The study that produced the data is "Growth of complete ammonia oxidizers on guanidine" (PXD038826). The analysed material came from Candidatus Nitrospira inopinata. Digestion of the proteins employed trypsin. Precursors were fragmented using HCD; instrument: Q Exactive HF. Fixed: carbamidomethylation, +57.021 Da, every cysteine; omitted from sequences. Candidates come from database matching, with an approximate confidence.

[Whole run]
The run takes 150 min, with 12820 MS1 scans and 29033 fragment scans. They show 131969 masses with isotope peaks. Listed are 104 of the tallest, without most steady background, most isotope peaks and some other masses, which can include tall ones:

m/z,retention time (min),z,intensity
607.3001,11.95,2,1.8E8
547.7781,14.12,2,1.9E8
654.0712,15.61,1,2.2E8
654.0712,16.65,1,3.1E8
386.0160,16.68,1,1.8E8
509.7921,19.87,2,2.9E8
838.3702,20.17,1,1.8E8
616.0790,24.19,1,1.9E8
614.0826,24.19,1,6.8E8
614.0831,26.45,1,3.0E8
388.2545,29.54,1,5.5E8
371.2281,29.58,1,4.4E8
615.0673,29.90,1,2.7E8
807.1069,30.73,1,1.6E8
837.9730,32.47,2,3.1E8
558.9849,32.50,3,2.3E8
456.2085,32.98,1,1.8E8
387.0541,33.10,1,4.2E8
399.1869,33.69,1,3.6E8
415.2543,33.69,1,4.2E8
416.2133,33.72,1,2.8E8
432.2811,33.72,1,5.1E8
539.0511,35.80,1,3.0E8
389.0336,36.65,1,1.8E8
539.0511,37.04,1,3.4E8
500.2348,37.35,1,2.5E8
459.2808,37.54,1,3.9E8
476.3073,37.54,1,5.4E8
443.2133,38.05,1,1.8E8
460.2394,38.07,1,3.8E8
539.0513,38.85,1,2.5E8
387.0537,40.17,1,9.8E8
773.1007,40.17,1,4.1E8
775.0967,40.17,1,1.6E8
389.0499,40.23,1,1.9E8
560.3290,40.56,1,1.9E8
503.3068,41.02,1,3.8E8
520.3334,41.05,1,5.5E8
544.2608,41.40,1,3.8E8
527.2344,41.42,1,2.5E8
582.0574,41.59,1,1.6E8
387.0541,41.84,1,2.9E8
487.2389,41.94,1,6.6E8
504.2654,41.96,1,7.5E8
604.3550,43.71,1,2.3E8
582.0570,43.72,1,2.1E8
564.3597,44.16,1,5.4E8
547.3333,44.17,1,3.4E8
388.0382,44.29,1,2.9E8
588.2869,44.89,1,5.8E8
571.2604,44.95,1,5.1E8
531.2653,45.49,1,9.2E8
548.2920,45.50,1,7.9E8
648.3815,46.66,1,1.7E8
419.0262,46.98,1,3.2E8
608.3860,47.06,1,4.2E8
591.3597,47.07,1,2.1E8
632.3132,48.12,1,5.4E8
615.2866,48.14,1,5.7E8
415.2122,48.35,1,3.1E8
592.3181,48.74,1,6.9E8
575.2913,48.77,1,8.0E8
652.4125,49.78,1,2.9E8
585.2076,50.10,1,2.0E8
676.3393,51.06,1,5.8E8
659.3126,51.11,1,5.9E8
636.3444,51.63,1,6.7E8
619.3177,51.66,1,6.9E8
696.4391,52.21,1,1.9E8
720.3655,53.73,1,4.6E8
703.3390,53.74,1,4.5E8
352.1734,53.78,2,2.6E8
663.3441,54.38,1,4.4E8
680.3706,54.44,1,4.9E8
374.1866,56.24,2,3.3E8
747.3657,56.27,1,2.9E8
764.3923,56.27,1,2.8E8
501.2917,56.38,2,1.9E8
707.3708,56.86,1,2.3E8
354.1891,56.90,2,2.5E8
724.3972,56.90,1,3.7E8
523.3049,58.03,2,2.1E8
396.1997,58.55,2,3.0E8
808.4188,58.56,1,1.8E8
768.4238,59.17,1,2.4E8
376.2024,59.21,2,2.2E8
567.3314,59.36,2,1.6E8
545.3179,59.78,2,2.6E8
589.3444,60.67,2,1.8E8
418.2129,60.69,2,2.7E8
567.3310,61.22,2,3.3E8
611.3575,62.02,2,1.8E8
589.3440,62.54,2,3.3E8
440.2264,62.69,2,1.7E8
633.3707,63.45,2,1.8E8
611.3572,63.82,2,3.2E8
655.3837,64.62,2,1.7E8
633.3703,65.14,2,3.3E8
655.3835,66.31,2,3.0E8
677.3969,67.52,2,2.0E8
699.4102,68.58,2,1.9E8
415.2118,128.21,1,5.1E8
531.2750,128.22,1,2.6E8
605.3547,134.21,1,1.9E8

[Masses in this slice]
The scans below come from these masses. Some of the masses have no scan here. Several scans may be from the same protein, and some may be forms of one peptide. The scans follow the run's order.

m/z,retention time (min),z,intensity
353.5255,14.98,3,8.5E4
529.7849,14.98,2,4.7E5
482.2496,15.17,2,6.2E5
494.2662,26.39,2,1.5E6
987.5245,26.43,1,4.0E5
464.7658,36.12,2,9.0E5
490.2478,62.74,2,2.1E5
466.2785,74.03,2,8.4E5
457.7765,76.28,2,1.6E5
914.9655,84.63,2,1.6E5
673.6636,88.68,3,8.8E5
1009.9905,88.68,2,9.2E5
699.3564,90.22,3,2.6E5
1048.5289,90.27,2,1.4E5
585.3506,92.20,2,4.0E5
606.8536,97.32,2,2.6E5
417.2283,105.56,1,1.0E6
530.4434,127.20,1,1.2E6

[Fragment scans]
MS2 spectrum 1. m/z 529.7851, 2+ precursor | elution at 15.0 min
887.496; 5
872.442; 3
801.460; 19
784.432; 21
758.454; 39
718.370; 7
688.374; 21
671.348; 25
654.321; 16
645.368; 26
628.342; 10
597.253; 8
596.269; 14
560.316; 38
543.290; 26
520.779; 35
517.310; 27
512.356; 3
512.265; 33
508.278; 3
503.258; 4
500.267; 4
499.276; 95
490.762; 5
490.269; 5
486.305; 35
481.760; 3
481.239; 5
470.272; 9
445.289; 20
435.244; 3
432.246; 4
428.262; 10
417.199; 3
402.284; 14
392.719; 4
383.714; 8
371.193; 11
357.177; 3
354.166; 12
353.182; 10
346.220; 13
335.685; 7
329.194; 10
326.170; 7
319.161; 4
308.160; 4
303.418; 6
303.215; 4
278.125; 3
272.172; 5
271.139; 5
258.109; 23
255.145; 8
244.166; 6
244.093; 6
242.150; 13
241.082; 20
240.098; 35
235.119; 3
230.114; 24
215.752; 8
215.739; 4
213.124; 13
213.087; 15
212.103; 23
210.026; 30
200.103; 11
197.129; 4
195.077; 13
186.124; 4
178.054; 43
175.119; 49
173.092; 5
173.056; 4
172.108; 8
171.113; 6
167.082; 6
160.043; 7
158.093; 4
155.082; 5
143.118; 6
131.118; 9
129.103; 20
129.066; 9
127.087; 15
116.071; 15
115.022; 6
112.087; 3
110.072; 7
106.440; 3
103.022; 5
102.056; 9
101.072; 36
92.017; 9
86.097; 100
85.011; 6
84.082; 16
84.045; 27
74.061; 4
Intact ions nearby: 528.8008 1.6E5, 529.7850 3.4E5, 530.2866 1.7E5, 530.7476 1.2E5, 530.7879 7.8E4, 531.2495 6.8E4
Peptide candidates: {"QELQDVK(carb)R": "highly likely, 90%"}
From: Uncharacterized protein (NITINOP_1929, A0A0S4KS97, Candidatus Nitrospira)
Interpreted peaks: 84.045 (immonium E-H2O), 86.097 (immonium L/I), 101.072 (a1), 102.056 (immonium E), 112.087 (immonium R-NH3), 158.093 (y1-NH3), 175.119 (y1), 230.114 (a2), 240.098 (b2-H2O), 241.082 (b2-NH3), 242.150 (int LQ), 244.093 (int QD), 258.109 (b2), 329.194 (y2-NH3), 335.685 (y5-H2O++), 346.220 (y2), 353.182 (b3-H2O), 354.166 (b3-NH3), 357.177 (int LQD), 371.193 (b3), 392.719 (y6-NH3++), 428.262 (y3-NH3), 445.289 (y3), 481.239 (b4-H2O), 520.779 (parent-H2O++), 543.290 (y4-NH3), 560.316 (y4), 596.269 (b5-H2O), 597.253 (b5-NH3), 671.348 (y5-NH3), 688.374 (y5), 784.432 (y6-NH3), 801.460 (y6)

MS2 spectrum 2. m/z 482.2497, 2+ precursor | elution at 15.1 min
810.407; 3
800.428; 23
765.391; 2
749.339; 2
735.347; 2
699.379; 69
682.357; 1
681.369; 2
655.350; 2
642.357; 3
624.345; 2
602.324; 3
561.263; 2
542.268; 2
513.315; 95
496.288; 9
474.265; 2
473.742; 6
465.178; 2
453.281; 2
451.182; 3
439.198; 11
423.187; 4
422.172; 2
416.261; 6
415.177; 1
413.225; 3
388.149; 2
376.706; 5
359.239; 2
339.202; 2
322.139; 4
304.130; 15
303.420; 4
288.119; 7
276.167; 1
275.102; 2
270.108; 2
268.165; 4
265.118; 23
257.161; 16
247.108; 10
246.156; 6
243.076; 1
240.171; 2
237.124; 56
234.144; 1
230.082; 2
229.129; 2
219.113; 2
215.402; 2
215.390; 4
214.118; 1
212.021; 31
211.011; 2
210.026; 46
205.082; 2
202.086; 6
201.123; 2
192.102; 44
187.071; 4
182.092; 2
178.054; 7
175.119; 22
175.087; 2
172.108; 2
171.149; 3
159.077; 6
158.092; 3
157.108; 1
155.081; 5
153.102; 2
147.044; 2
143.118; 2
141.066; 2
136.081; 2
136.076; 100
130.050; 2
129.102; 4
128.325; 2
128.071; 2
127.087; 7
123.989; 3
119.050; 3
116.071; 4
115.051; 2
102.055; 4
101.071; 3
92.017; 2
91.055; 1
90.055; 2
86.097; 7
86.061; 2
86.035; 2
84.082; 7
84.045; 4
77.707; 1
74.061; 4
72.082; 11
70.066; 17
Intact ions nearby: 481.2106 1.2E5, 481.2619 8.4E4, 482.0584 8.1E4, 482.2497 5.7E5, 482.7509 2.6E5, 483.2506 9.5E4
Peptide candidates: {"YTGEPGIAR": "almost certain, 99%"}
From: TolB protein, periplasmic protein involved in the tonb-independent uptake of group A colicins (NITINOP_1947, A0A0S4KRE9, Candidatus Nitrospira)
Interpreted peaks: 70.066 (immonium P), 74.061 (immonium T), 84.045 (immonium E-H2O), 86.097 (immonium L/I), 102.055 (immonium E), 127.087 (int PG-CO), 136.076 (immonium Y), 141.066 (int TG-H2O), 155.081 (int PG), 157.108 (y1-H2O), 158.092 (y1-NH3), 159.077 (int TG), 175.119 (y1), 187.071 (int GE), 229.129 (y2-NH3), 237.124 (a2), 246.156 (y2), 247.108 (b2-H2O), 257.161 (y5++), 265.118 (b2), 268.165 (int PGI), 270.108 (int TGE-H2O), 288.119 (int TGE), 304.130 (b3-H2O), 322.139 (b3), 339.202 (int PGIA), 359.239 (y3), 416.261 (y4), 423.187 (a4), 451.182 (b4), 496.288 (y5-NH3), 513.315 (y5), 624.345 (y6-H2O), 642.357 (y6), 681.369 (y7-H2O), 682.357 (y7-NH3), 699.379 (y7), 800.428 (y8)

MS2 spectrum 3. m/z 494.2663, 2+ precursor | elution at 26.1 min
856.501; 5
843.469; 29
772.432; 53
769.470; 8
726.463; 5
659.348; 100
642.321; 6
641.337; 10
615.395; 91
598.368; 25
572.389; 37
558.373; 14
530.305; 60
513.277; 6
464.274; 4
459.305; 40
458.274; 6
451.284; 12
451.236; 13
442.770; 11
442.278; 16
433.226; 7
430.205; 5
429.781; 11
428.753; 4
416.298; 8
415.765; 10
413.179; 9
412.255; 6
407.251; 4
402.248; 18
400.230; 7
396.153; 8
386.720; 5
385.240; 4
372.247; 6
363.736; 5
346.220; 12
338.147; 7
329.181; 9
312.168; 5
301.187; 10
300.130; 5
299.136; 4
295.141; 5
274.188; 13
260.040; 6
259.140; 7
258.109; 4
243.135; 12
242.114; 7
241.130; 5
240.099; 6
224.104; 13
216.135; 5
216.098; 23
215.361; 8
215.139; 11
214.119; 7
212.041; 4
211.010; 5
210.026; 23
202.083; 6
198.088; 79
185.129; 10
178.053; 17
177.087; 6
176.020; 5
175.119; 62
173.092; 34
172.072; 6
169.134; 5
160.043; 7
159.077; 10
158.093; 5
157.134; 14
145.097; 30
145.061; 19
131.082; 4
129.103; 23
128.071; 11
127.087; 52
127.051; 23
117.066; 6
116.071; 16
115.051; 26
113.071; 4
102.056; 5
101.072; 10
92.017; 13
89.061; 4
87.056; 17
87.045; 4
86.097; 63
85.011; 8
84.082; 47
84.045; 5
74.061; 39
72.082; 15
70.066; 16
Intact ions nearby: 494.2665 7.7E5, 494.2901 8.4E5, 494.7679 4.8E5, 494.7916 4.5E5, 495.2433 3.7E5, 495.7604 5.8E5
Peptide candidates: {"(carb)-TALEQQVR": "highly likely, 90%"}
From: Uncharacterized protein (NITINOP_1929, A0A0S4KS97, Candidatus Nitrospira)
Interpreted peaks: 72.082 (immonium V), 74.061 (immonium T), 84.045 (immonium E-H2O), 86.097 (immonium L/I), 101.072 (immonium Q), 102.056 (immonium E), 117.066 (a1), 145.061 (b1), 158.093 (y1-NH3), 175.119 (y1), 198.088 (b2-H2O), 216.098 (b2), 274.188 (y2), 301.187 (a3), 329.181 (b3), 386.720 (y6++), 402.248 (y3), 513.277 (y4-NH3), 530.305 (y4), 641.337 (y5-H2O), 642.321 (y5-NH3), 659.348 (y5), 772.432 (y6), 843.469 (y7)

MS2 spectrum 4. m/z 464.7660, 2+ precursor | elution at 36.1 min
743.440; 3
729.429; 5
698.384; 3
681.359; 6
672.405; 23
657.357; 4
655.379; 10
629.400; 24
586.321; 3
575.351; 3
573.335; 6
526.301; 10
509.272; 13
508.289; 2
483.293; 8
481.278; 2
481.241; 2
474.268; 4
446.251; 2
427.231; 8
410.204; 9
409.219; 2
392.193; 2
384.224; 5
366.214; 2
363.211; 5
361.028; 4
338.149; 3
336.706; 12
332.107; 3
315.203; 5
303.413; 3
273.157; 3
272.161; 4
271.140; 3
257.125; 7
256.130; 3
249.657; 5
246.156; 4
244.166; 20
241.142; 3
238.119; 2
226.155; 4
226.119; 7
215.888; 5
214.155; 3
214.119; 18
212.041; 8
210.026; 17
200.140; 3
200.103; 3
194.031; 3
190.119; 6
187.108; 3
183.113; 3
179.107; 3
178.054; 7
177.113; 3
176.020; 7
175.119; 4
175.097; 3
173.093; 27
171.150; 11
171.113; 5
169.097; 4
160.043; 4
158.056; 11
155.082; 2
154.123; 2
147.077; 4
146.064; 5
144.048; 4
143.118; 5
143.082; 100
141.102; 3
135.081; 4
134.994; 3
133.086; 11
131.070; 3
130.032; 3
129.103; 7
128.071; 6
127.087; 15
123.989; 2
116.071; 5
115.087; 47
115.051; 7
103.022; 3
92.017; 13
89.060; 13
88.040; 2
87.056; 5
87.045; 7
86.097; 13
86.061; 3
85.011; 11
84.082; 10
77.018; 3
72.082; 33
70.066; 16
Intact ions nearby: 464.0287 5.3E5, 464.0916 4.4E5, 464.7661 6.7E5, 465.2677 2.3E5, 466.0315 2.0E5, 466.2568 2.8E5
Peptide candidates: {"(carb)-GVGVVVEAR": "about even, 40%"}
From: GTP cyclohydrolase 1 (folE, A0A0S4KRI1, Candidatus Nitrospira), if the peptide is right
Interpreted peaks: 72.082 (immonium V), 175.119 (y1), 200.103 (b2), 246.156 (y2), 257.125 (b3), 336.706 (y6++), 474.268 (y4), 573.335 (y5), 655.379 (y6-NH3), 672.405 (y6), 729.429 (y7)

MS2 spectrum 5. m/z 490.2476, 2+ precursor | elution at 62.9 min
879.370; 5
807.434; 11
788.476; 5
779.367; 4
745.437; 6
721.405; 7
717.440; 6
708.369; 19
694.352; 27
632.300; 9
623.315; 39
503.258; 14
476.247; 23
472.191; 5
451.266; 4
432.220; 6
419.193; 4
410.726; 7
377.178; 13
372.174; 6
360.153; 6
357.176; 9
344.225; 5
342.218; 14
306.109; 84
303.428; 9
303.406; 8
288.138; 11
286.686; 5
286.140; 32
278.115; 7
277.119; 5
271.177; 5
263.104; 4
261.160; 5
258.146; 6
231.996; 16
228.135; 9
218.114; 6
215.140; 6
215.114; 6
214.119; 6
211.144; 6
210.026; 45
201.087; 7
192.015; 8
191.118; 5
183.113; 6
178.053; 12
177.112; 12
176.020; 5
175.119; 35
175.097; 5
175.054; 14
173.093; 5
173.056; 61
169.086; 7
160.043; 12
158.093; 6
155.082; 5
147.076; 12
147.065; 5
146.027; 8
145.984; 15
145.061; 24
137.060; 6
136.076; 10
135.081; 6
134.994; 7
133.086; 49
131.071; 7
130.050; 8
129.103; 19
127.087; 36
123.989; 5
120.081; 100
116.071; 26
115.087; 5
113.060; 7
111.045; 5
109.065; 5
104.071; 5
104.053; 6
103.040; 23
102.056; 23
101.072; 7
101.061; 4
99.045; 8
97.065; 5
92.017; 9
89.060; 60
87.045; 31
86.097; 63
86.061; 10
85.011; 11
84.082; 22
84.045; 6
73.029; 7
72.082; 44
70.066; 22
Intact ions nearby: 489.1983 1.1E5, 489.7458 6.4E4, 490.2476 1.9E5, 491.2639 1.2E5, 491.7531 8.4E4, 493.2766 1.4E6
Peptide candidates: {"(carb)-ELAFVSDR": "highly likely, 90%"}
From: TolB protein, periplasmic protein involved in the tonb-independent uptake of group A colicins (NITINOP_1947, A0A0S4KRE9, Candidatus Nitrospira)
Interpreted peaks: 72.082 (immonium V), 84.045 (immonium E-H2O), 86.097 (immonium L/I), 102.056 (immonium E), 120.081 (immonium F), 145.061 (a1), 158.093 (y1-NH3), 173.056 (b1), 175.119 (y1), 258.146 (a2), 286.140 (b2), 357.176 (b3), 360.153 (y3-NH3), 377.178 (y3), 476.247 (y4), 623.315 (y5), 694.352 (y6), 807.434 (y7)

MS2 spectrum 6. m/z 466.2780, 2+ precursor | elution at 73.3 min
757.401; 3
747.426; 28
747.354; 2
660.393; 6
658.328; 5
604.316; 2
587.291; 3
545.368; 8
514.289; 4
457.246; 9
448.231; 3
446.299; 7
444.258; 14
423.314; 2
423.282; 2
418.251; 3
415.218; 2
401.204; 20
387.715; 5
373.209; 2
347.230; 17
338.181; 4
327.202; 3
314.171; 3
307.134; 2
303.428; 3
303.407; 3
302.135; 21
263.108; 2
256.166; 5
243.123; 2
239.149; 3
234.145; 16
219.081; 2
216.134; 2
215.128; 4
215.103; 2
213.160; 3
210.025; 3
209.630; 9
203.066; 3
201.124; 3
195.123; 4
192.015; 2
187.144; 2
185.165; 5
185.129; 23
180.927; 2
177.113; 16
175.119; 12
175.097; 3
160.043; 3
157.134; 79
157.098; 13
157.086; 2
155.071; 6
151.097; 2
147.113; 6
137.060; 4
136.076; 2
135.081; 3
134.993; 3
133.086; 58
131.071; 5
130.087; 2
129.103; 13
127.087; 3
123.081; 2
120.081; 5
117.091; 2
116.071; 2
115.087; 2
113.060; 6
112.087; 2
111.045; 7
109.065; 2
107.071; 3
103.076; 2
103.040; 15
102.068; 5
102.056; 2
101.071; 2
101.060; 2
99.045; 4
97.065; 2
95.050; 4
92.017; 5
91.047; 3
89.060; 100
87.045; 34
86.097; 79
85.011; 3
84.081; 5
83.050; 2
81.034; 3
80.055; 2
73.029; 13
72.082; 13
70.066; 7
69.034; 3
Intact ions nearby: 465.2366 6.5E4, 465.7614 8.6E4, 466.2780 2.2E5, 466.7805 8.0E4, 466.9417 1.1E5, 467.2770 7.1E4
Peptide candidates: {"ALSDVVISK": "almost certain, 99%"}
From: Putative Regulator protein, AsnC family (NITINOP_2106, A0A0S4KX35, Candidatus Nitrospira)
Interpreted peaks: 72.082 (immonium V), 84.081 (immonium K-NH3), 86.097 (immonium L/I), 129.103 (y1-H2O), 130.087 (y1-NH3), 147.113 (y1), 157.134 (a2), 185.129 (b2), 216.134 (y2-H2O), 234.145 (y2), 302.135 (int SDV), 314.171 (int DVV), 347.230 (y3), 401.204 (int SDVV), 415.218 (int LSDV), 446.299 (y4), 545.368 (y5), 660.393 (y6), 747.426 (y7)

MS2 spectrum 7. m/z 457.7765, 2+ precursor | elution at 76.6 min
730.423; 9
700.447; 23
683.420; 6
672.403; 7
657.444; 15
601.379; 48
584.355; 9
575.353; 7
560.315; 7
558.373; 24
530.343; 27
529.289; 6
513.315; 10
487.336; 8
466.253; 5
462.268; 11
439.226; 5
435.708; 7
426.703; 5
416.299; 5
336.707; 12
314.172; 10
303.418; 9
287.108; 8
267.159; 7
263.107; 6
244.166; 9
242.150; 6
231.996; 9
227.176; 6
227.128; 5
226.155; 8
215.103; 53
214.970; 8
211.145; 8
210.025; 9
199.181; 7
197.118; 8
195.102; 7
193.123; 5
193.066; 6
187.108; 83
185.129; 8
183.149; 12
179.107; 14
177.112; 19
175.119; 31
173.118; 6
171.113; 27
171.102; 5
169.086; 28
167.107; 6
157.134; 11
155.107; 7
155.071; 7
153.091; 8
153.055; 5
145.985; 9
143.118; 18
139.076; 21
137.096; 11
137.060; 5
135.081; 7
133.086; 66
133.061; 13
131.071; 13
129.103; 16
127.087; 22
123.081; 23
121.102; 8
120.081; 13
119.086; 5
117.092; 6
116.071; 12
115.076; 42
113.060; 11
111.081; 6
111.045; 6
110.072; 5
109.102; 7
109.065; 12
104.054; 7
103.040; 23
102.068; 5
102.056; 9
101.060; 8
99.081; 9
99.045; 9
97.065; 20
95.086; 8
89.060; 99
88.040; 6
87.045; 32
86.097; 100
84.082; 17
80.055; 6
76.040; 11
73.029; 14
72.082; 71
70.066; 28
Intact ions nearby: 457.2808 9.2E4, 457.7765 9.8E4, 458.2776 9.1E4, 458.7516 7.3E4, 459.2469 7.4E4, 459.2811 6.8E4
Peptide candidates: {"DVVAALK(carb)R": "highly likely, 85%"}
From: Putative Regulator protein, AsnC family (NITINOP_2106, A0A0S4KX35, Candidatus Nitrospira)
Interpreted peaks: 72.082 (immonium V), 86.097 (immonium L/I), 88.040 (a1), 175.119 (y1), 187.108 (a2), 215.103 (b2), 242.150 (int VAA), 314.172 (b3), 513.315 (y4-NH3), 530.343 (y4), 584.355 (y5-NH3), 601.379 (y5), 683.420 (y6-NH3), 700.447 (y6)

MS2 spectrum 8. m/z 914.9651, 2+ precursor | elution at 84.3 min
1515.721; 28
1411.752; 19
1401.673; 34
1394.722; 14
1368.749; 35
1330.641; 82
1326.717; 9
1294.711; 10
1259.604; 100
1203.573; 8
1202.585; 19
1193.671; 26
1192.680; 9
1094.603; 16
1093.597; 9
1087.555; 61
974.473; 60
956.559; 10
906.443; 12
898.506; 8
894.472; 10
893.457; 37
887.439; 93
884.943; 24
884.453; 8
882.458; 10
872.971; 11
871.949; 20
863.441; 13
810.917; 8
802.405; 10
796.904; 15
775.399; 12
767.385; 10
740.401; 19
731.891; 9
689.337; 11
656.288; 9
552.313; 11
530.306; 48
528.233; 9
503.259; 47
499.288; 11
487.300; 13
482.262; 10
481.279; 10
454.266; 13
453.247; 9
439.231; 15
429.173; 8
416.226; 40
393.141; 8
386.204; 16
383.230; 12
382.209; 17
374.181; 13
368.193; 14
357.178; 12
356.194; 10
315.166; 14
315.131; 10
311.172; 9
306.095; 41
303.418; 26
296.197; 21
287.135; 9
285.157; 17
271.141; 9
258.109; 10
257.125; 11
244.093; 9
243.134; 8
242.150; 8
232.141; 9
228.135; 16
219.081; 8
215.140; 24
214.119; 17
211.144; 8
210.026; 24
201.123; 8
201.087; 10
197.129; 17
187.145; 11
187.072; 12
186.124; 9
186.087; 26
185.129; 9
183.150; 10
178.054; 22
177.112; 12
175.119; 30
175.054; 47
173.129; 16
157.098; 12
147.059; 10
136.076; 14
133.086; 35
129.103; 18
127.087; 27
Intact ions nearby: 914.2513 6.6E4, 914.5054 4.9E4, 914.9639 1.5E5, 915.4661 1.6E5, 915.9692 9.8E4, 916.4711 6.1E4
Peptide candidates: {"LTVNAAGDLSPTWSPSGR": "almost certain, 99%"}
From: TolB protein, periplasmic protein involved in the tonb-independent uptake of group A colicins (NITINOP_1947, A0A0S4KRE9, Candidatus Nitrospira)
Interpreted peaks: 175.119 (y1), 187.145 (a2), 197.129 (b2-H2O), 215.140 (b2), 232.141 (y2), 244.093 (int AGD), 257.125 (int NAA), 285.157 (int VNA), 296.197 (b3-H2O), 315.131 (int AAGD), 315.166 (int TVN), 356.194 (int VNAA), 357.178 (int AGDL), 386.204 (int TVNA), 416.226 (y4), 481.279 (b5-H2O), 482.262 (b5-NH3), 499.288 (b5), 503.259 (y5), 552.313 (b6-H2O), 689.337 (y6), 887.439 (y8), 906.443 (parent-NH3++), 974.473 (y9), 1087.555 (y10), 1202.585 (y11), 1259.604 (y12), 1330.641 (y13), 1401.673 (y14), 1515.721 (y15)

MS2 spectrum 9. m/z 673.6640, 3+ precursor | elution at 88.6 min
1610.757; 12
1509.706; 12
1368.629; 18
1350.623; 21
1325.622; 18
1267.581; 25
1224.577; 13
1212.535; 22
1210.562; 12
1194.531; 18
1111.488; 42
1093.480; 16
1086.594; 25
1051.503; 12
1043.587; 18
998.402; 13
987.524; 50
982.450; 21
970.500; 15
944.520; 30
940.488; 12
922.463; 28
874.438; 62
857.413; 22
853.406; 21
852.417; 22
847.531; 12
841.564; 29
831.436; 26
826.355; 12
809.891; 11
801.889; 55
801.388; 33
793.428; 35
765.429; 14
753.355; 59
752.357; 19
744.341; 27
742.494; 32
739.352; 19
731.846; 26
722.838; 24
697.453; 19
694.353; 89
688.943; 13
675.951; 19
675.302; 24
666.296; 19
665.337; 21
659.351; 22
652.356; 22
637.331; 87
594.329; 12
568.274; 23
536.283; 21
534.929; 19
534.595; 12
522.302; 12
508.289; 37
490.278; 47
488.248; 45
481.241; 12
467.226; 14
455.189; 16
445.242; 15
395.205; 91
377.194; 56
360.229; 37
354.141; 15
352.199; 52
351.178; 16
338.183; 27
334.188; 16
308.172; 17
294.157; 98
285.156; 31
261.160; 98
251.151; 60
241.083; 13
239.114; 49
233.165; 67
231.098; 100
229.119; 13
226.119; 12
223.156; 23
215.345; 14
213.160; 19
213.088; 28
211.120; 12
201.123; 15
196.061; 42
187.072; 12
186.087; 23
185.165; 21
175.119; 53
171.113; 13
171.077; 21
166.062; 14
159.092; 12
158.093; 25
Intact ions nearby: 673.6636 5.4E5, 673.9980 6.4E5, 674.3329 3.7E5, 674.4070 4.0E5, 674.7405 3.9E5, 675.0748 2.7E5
Peptide candidates: {"(carb)-IHTIEGVEETDTHIVADP": "highly likely, 90%"}
From: Putative Regulator protein, AsnC family (NITINOP_2106, A0A0S4KX35, Candidatus Nitrospira)
Interpreted peaks: 213.088 (y2-H2O), 231.098 (y2), 294.157 (b2), 334.188 (int HTI-H2O), 352.199 (int HTI), 354.141 (int DTH), 377.194 (b3-H2O), 395.205 (b3), 455.189 (int TDTH), 467.226 (int DTHI), 481.241 (int HTIE), 490.278 (b4-H2O), 508.289 (b4), 637.331 (b5), 694.353 (b6), 744.341 (b13-H2O++), 753.355 (b13++), 765.429 (a7), 793.428 (b7), 809.891 (b14++), 922.463 (b8), 1051.503 (b9), 1267.581 (b11), 1325.622 (y12), 1350.623 (b12-H2O), 1368.629 (b12)

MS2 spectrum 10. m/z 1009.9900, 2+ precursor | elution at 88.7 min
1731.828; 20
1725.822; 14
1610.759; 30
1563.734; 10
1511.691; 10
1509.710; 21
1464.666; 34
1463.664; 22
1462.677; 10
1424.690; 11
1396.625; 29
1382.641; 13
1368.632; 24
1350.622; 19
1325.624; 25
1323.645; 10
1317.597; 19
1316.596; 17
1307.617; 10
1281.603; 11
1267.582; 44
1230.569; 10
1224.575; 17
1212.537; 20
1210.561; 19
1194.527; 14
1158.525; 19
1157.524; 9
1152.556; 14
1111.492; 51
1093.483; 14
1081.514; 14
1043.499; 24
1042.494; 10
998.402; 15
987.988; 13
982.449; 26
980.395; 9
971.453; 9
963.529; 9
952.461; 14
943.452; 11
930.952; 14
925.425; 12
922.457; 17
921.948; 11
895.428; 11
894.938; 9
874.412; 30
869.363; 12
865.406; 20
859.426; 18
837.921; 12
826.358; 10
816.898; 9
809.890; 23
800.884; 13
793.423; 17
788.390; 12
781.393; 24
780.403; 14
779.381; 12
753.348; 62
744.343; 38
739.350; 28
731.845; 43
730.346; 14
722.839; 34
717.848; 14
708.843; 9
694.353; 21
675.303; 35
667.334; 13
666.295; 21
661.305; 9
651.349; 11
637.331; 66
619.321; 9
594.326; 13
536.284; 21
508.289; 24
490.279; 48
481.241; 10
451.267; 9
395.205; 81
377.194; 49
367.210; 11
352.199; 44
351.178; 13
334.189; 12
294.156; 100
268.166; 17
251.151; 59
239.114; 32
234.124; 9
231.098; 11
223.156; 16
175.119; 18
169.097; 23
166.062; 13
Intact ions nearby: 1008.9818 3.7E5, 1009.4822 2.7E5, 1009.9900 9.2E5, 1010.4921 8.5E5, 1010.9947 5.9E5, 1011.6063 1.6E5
The same neutral mass as scan 9, in a different charge state and at about the same time. Recurring here: scan 9's b7, b8, b11, b12, b13++, b14++, y2 and y12.
Peptide candidates: {"(carb)-IHTIEGVEETDTHIVADP": "highly likely, 90%"}
From: Putative Regulator protein, AsnC family (NITINOP_2106, A0A0S4KX35, Candidatus Nitrospira)
Interpreted peaks: 231.098 (y2), 294.156 (b2), 334.189 (int HTI-H2O), 352.199 (int HTI), 367.210 (a3), 377.194 (b3-H2O), 395.205 (b3), 451.267 (int THIV), 481.241 (int HTIE), 490.279 (b4-H2O), 508.289 (b4), 619.321 (b5-H2O), 637.331 (b5), 651.349 (y6), 694.353 (b6), 744.343 (b13-H2O++), 753.348 (b13++), 793.423 (b7), 800.884 (b14-H2O++), 809.890 (b14++), 859.426 (b15++), 894.938 (b16++), 922.457 (b8), 943.452 (b17-H2O++), 952.461 (b17++), 1152.556 (b10), 1267.582 (b11), 1307.617 (y12-H2O), 1325.624 (y12), 1350.622 (b12-H2O), 1368.632 (b12), 1382.641 (y13), 1511.691 (y14), 1725.822 (y16)

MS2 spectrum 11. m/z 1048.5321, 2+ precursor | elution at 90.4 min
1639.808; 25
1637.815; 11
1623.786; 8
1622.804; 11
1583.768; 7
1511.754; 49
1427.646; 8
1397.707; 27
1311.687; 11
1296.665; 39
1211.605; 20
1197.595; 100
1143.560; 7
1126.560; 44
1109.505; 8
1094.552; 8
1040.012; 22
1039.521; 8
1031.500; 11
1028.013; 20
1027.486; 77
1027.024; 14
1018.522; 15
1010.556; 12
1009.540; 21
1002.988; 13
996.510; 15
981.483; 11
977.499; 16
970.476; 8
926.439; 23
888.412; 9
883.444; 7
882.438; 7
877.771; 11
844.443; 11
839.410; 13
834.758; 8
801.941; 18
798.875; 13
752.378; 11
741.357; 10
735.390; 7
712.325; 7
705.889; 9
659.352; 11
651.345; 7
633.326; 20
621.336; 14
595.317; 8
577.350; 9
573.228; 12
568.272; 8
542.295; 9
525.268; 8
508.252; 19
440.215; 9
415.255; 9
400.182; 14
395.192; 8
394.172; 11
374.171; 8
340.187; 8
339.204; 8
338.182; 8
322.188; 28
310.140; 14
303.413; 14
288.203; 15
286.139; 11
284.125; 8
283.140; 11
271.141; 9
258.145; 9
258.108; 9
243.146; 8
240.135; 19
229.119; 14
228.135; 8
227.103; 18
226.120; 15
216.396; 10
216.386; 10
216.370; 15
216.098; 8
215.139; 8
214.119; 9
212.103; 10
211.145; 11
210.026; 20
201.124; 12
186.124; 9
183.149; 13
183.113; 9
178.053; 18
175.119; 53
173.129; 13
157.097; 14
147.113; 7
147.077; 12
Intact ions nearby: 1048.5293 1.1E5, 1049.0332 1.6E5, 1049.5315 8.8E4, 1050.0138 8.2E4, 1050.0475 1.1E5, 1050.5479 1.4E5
Peptide candidates: {"GVEK(carb)QNTVAVTSSMLGEFR": "highly likely, 90%"}
From: GTP cyclohydrolase 1 (folE, A0A0S4KRI1, Candidatus Nitrospira)
Interpreted peaks: 157.097 (b2), 173.129 (int TV-CO), 175.119 (y1), 183.113 (int TV-H2O), 201.124 (int TV), 216.098 (int NT), 229.119 (int VE), 258.145 (a3), 286.139 (b3), 322.188 (y2), 440.215 (b4-NH3), 508.252 (y4), 568.272 (b5-NH3), 621.336 (y5), 752.378 (y6), 839.410 (y7), 882.438 (b8-NH3), 883.444 (b8-NH3 M+1), 926.439 (y8), 1027.486 (y9), 1039.521 (parent-H2O++), 1040.012 (parent-NH3++), 1126.560 (y10), 1197.595 (y11), 1296.665 (y12), 1397.707 (y13), 1511.754 (y14), 1639.808 (y15)

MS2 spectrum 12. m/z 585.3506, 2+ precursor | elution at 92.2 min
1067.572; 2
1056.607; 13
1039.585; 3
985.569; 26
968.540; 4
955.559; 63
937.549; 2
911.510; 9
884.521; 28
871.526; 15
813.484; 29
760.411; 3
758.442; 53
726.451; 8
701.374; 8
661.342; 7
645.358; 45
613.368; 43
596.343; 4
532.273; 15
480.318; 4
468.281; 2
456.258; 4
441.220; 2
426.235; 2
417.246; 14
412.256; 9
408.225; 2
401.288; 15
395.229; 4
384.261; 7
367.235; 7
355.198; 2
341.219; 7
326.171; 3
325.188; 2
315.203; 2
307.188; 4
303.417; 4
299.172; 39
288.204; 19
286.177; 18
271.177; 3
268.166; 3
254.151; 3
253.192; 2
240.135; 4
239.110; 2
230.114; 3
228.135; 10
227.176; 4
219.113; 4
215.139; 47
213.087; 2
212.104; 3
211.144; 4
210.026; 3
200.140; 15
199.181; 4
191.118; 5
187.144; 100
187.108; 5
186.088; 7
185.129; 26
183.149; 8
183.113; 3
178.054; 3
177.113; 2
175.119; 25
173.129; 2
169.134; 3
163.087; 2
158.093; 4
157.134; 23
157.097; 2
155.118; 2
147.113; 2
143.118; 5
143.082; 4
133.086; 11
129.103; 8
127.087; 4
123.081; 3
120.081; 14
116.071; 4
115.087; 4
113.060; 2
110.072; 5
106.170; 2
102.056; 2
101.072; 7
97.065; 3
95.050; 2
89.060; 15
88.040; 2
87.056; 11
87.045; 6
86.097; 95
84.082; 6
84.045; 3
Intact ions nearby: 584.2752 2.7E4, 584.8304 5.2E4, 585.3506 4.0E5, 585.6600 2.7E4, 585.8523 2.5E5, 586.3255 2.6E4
Peptide candidates: {"IANLLLDEIR": "almost certain, 99%"}
From: Chaperone protein DnaK (dnaK, A0A0S4KV16, Candidatus Nitrospira)
Interpreted peaks: 84.045 (immonium E-H2O), 86.097 (immonium L/I), 87.056 (immonium N), 88.040 (immonium D), 102.056 (immonium E), 157.134 (a2), 158.093 (y1-NH3), 175.119 (y1), 185.129 (b2), 271.177 (a3), 288.204 (y2), 299.172 (b3), 341.219 (int NLL), 384.261 (a4), 395.229 (b4-NH3), 412.256 (b4), 417.246 (y3), 532.273 (y4), 645.358 (y5), 758.442 (y6), 871.526 (y7), 968.540 (y8-NH3), 985.569 (y8), 1039.585 (y9-NH3), 1056.607 (y9)

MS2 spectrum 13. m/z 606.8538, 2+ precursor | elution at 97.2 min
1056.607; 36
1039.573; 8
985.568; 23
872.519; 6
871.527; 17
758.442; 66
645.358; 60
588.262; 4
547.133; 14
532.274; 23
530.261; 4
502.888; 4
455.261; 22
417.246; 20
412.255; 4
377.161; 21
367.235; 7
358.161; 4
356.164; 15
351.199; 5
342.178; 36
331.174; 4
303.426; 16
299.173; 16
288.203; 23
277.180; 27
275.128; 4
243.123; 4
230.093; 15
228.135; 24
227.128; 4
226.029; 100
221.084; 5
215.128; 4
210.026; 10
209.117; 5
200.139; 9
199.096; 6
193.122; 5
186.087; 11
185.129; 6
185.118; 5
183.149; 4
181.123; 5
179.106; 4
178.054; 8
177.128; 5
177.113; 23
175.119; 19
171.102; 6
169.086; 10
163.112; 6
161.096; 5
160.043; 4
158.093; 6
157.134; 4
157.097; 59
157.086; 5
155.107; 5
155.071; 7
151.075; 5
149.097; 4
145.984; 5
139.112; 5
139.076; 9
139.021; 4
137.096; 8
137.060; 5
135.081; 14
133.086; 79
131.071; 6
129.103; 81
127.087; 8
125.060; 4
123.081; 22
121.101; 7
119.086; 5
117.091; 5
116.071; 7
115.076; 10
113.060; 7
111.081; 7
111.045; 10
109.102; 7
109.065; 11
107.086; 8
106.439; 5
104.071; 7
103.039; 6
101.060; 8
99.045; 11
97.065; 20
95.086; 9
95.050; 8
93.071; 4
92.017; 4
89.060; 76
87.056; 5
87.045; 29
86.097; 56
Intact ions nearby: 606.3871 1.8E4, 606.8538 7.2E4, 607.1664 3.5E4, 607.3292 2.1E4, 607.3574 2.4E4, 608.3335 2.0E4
Compared with scan 12, the neutral mass is about 43.01 Da heavier. The peaks in common include that scan's y2, y3, y4, y5, y6, y7, y8 and y9. Shifted by that mass: that scan's b2 to 228.135, b3 to 342.178, b4 to 455.261.
Peptide candidates: {"(carb)-IANLLLDEIR": "highly likely, 90%"}
From: Chaperone protein DnaK (dnaK, A0A0S4KV16, Candidatus Nitrospira)
Interpreted peaks: 86.097 (immonium L/I), 87.056 (immonium N), 129.103 (a1), 157.097 (b1), 158.093 (y1-NH3), 175.119 (y1), 200.139 (a2), 228.135 (b2), 288.203 (y2), 299.173 (int ANL), 342.178 (b3), 358.161 (int LDE), 412.255 (int ANLL), 417.246 (y3), 455.261 (b4), 532.274 (y4), 645.358 (y5), 758.442 (y6), 871.527 (y7), 985.568 (y8), 1039.573 (y9-NH3), 1056.607 (y9)

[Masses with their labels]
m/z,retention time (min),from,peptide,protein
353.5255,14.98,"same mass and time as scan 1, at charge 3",QELQDVK(carb)R,Uncharacterized protein (A0A0S4KS97)
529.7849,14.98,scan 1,QELQDVK(carb)R,Uncharacterized protein (A0A0S4KS97)
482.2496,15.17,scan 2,YTGEPGIAR,"TolB protein, periplasmic protein involved in the tonb-independent uptake of group A colicins (A0A0S4KRE9)"
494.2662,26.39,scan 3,(carb)-TALEQQVR,Uncharacterized protein (A0A0S4KS97)
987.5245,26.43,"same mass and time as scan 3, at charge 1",(carb)-TALEQQVR,Uncharacterized protein (A0A0S4KS97)
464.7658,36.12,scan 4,(carb)-GVGVVVEAR (only a guess),"folE, if the peptide is right"
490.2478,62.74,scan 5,(carb)-ELAFVSDR,"TolB protein, periplasmic protein involved in the tonb-independent uptake of group A colicins (A0A0S4KRE9)"
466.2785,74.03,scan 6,ALSDVVISK,"Putative Regulator protein, AsnC family (A0A0S4KX35)"
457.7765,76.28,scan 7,DVVAALK(carb)R,"Putative Regulator protein, AsnC family (A0A0S4KX35)"
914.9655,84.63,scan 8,LTVNAAGDLSPTWSPSGR,"TolB protein, periplasmic protein involved in the tonb-independent uptake of group A colicins (A0A0S4KRE9)"
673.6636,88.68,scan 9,(carb)-IHTIEGVEETDTHIVADP,"Putative Regulator protein, AsnC family (A0A0S4KX35)"
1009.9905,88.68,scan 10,(carb)-IHTIEGVEETDTHIVADP,"Putative Regulator protein, AsnC family (A0A0S4KX35)"
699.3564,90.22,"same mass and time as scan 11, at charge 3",GVEK(carb)QNTVAVTSSMLGEFR,folE
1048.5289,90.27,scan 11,GVEK(carb)QNTVAVTSSMLGEFR,folE
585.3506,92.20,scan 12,IANLLLDEIR,dnaK
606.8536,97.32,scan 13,(carb)-IANLLLDEIR,dnaK
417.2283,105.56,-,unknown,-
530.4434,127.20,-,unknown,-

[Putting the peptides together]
- Scans 1 and 3: 2 peptides of Uncharacterized protein (NITINOP_1929, A0A0S4KS97, Candidatus Nitrospira). These scans cover residues 47-54 and 111-118 of its 221 residues.
- Scans 2, 5 and 8: 3 peptides of TolB protein, periplasmic protein involved in the tonb-independent uptake of group A colicins (NITINOP_1947, A0A0S4KRE9, Candidatus Nitrospira). These scans cover residues 171-179 and 296-321 of its 445 residues.
- Scans 6, 7, 9 and 10: 3 peptides of Putative Regulator protein, AsnC family (NITINOP_2106, A0A0S4KX35, Candidatus Nitrospira). These scans cover residues 18-25 and 52-78 of its 78 residues.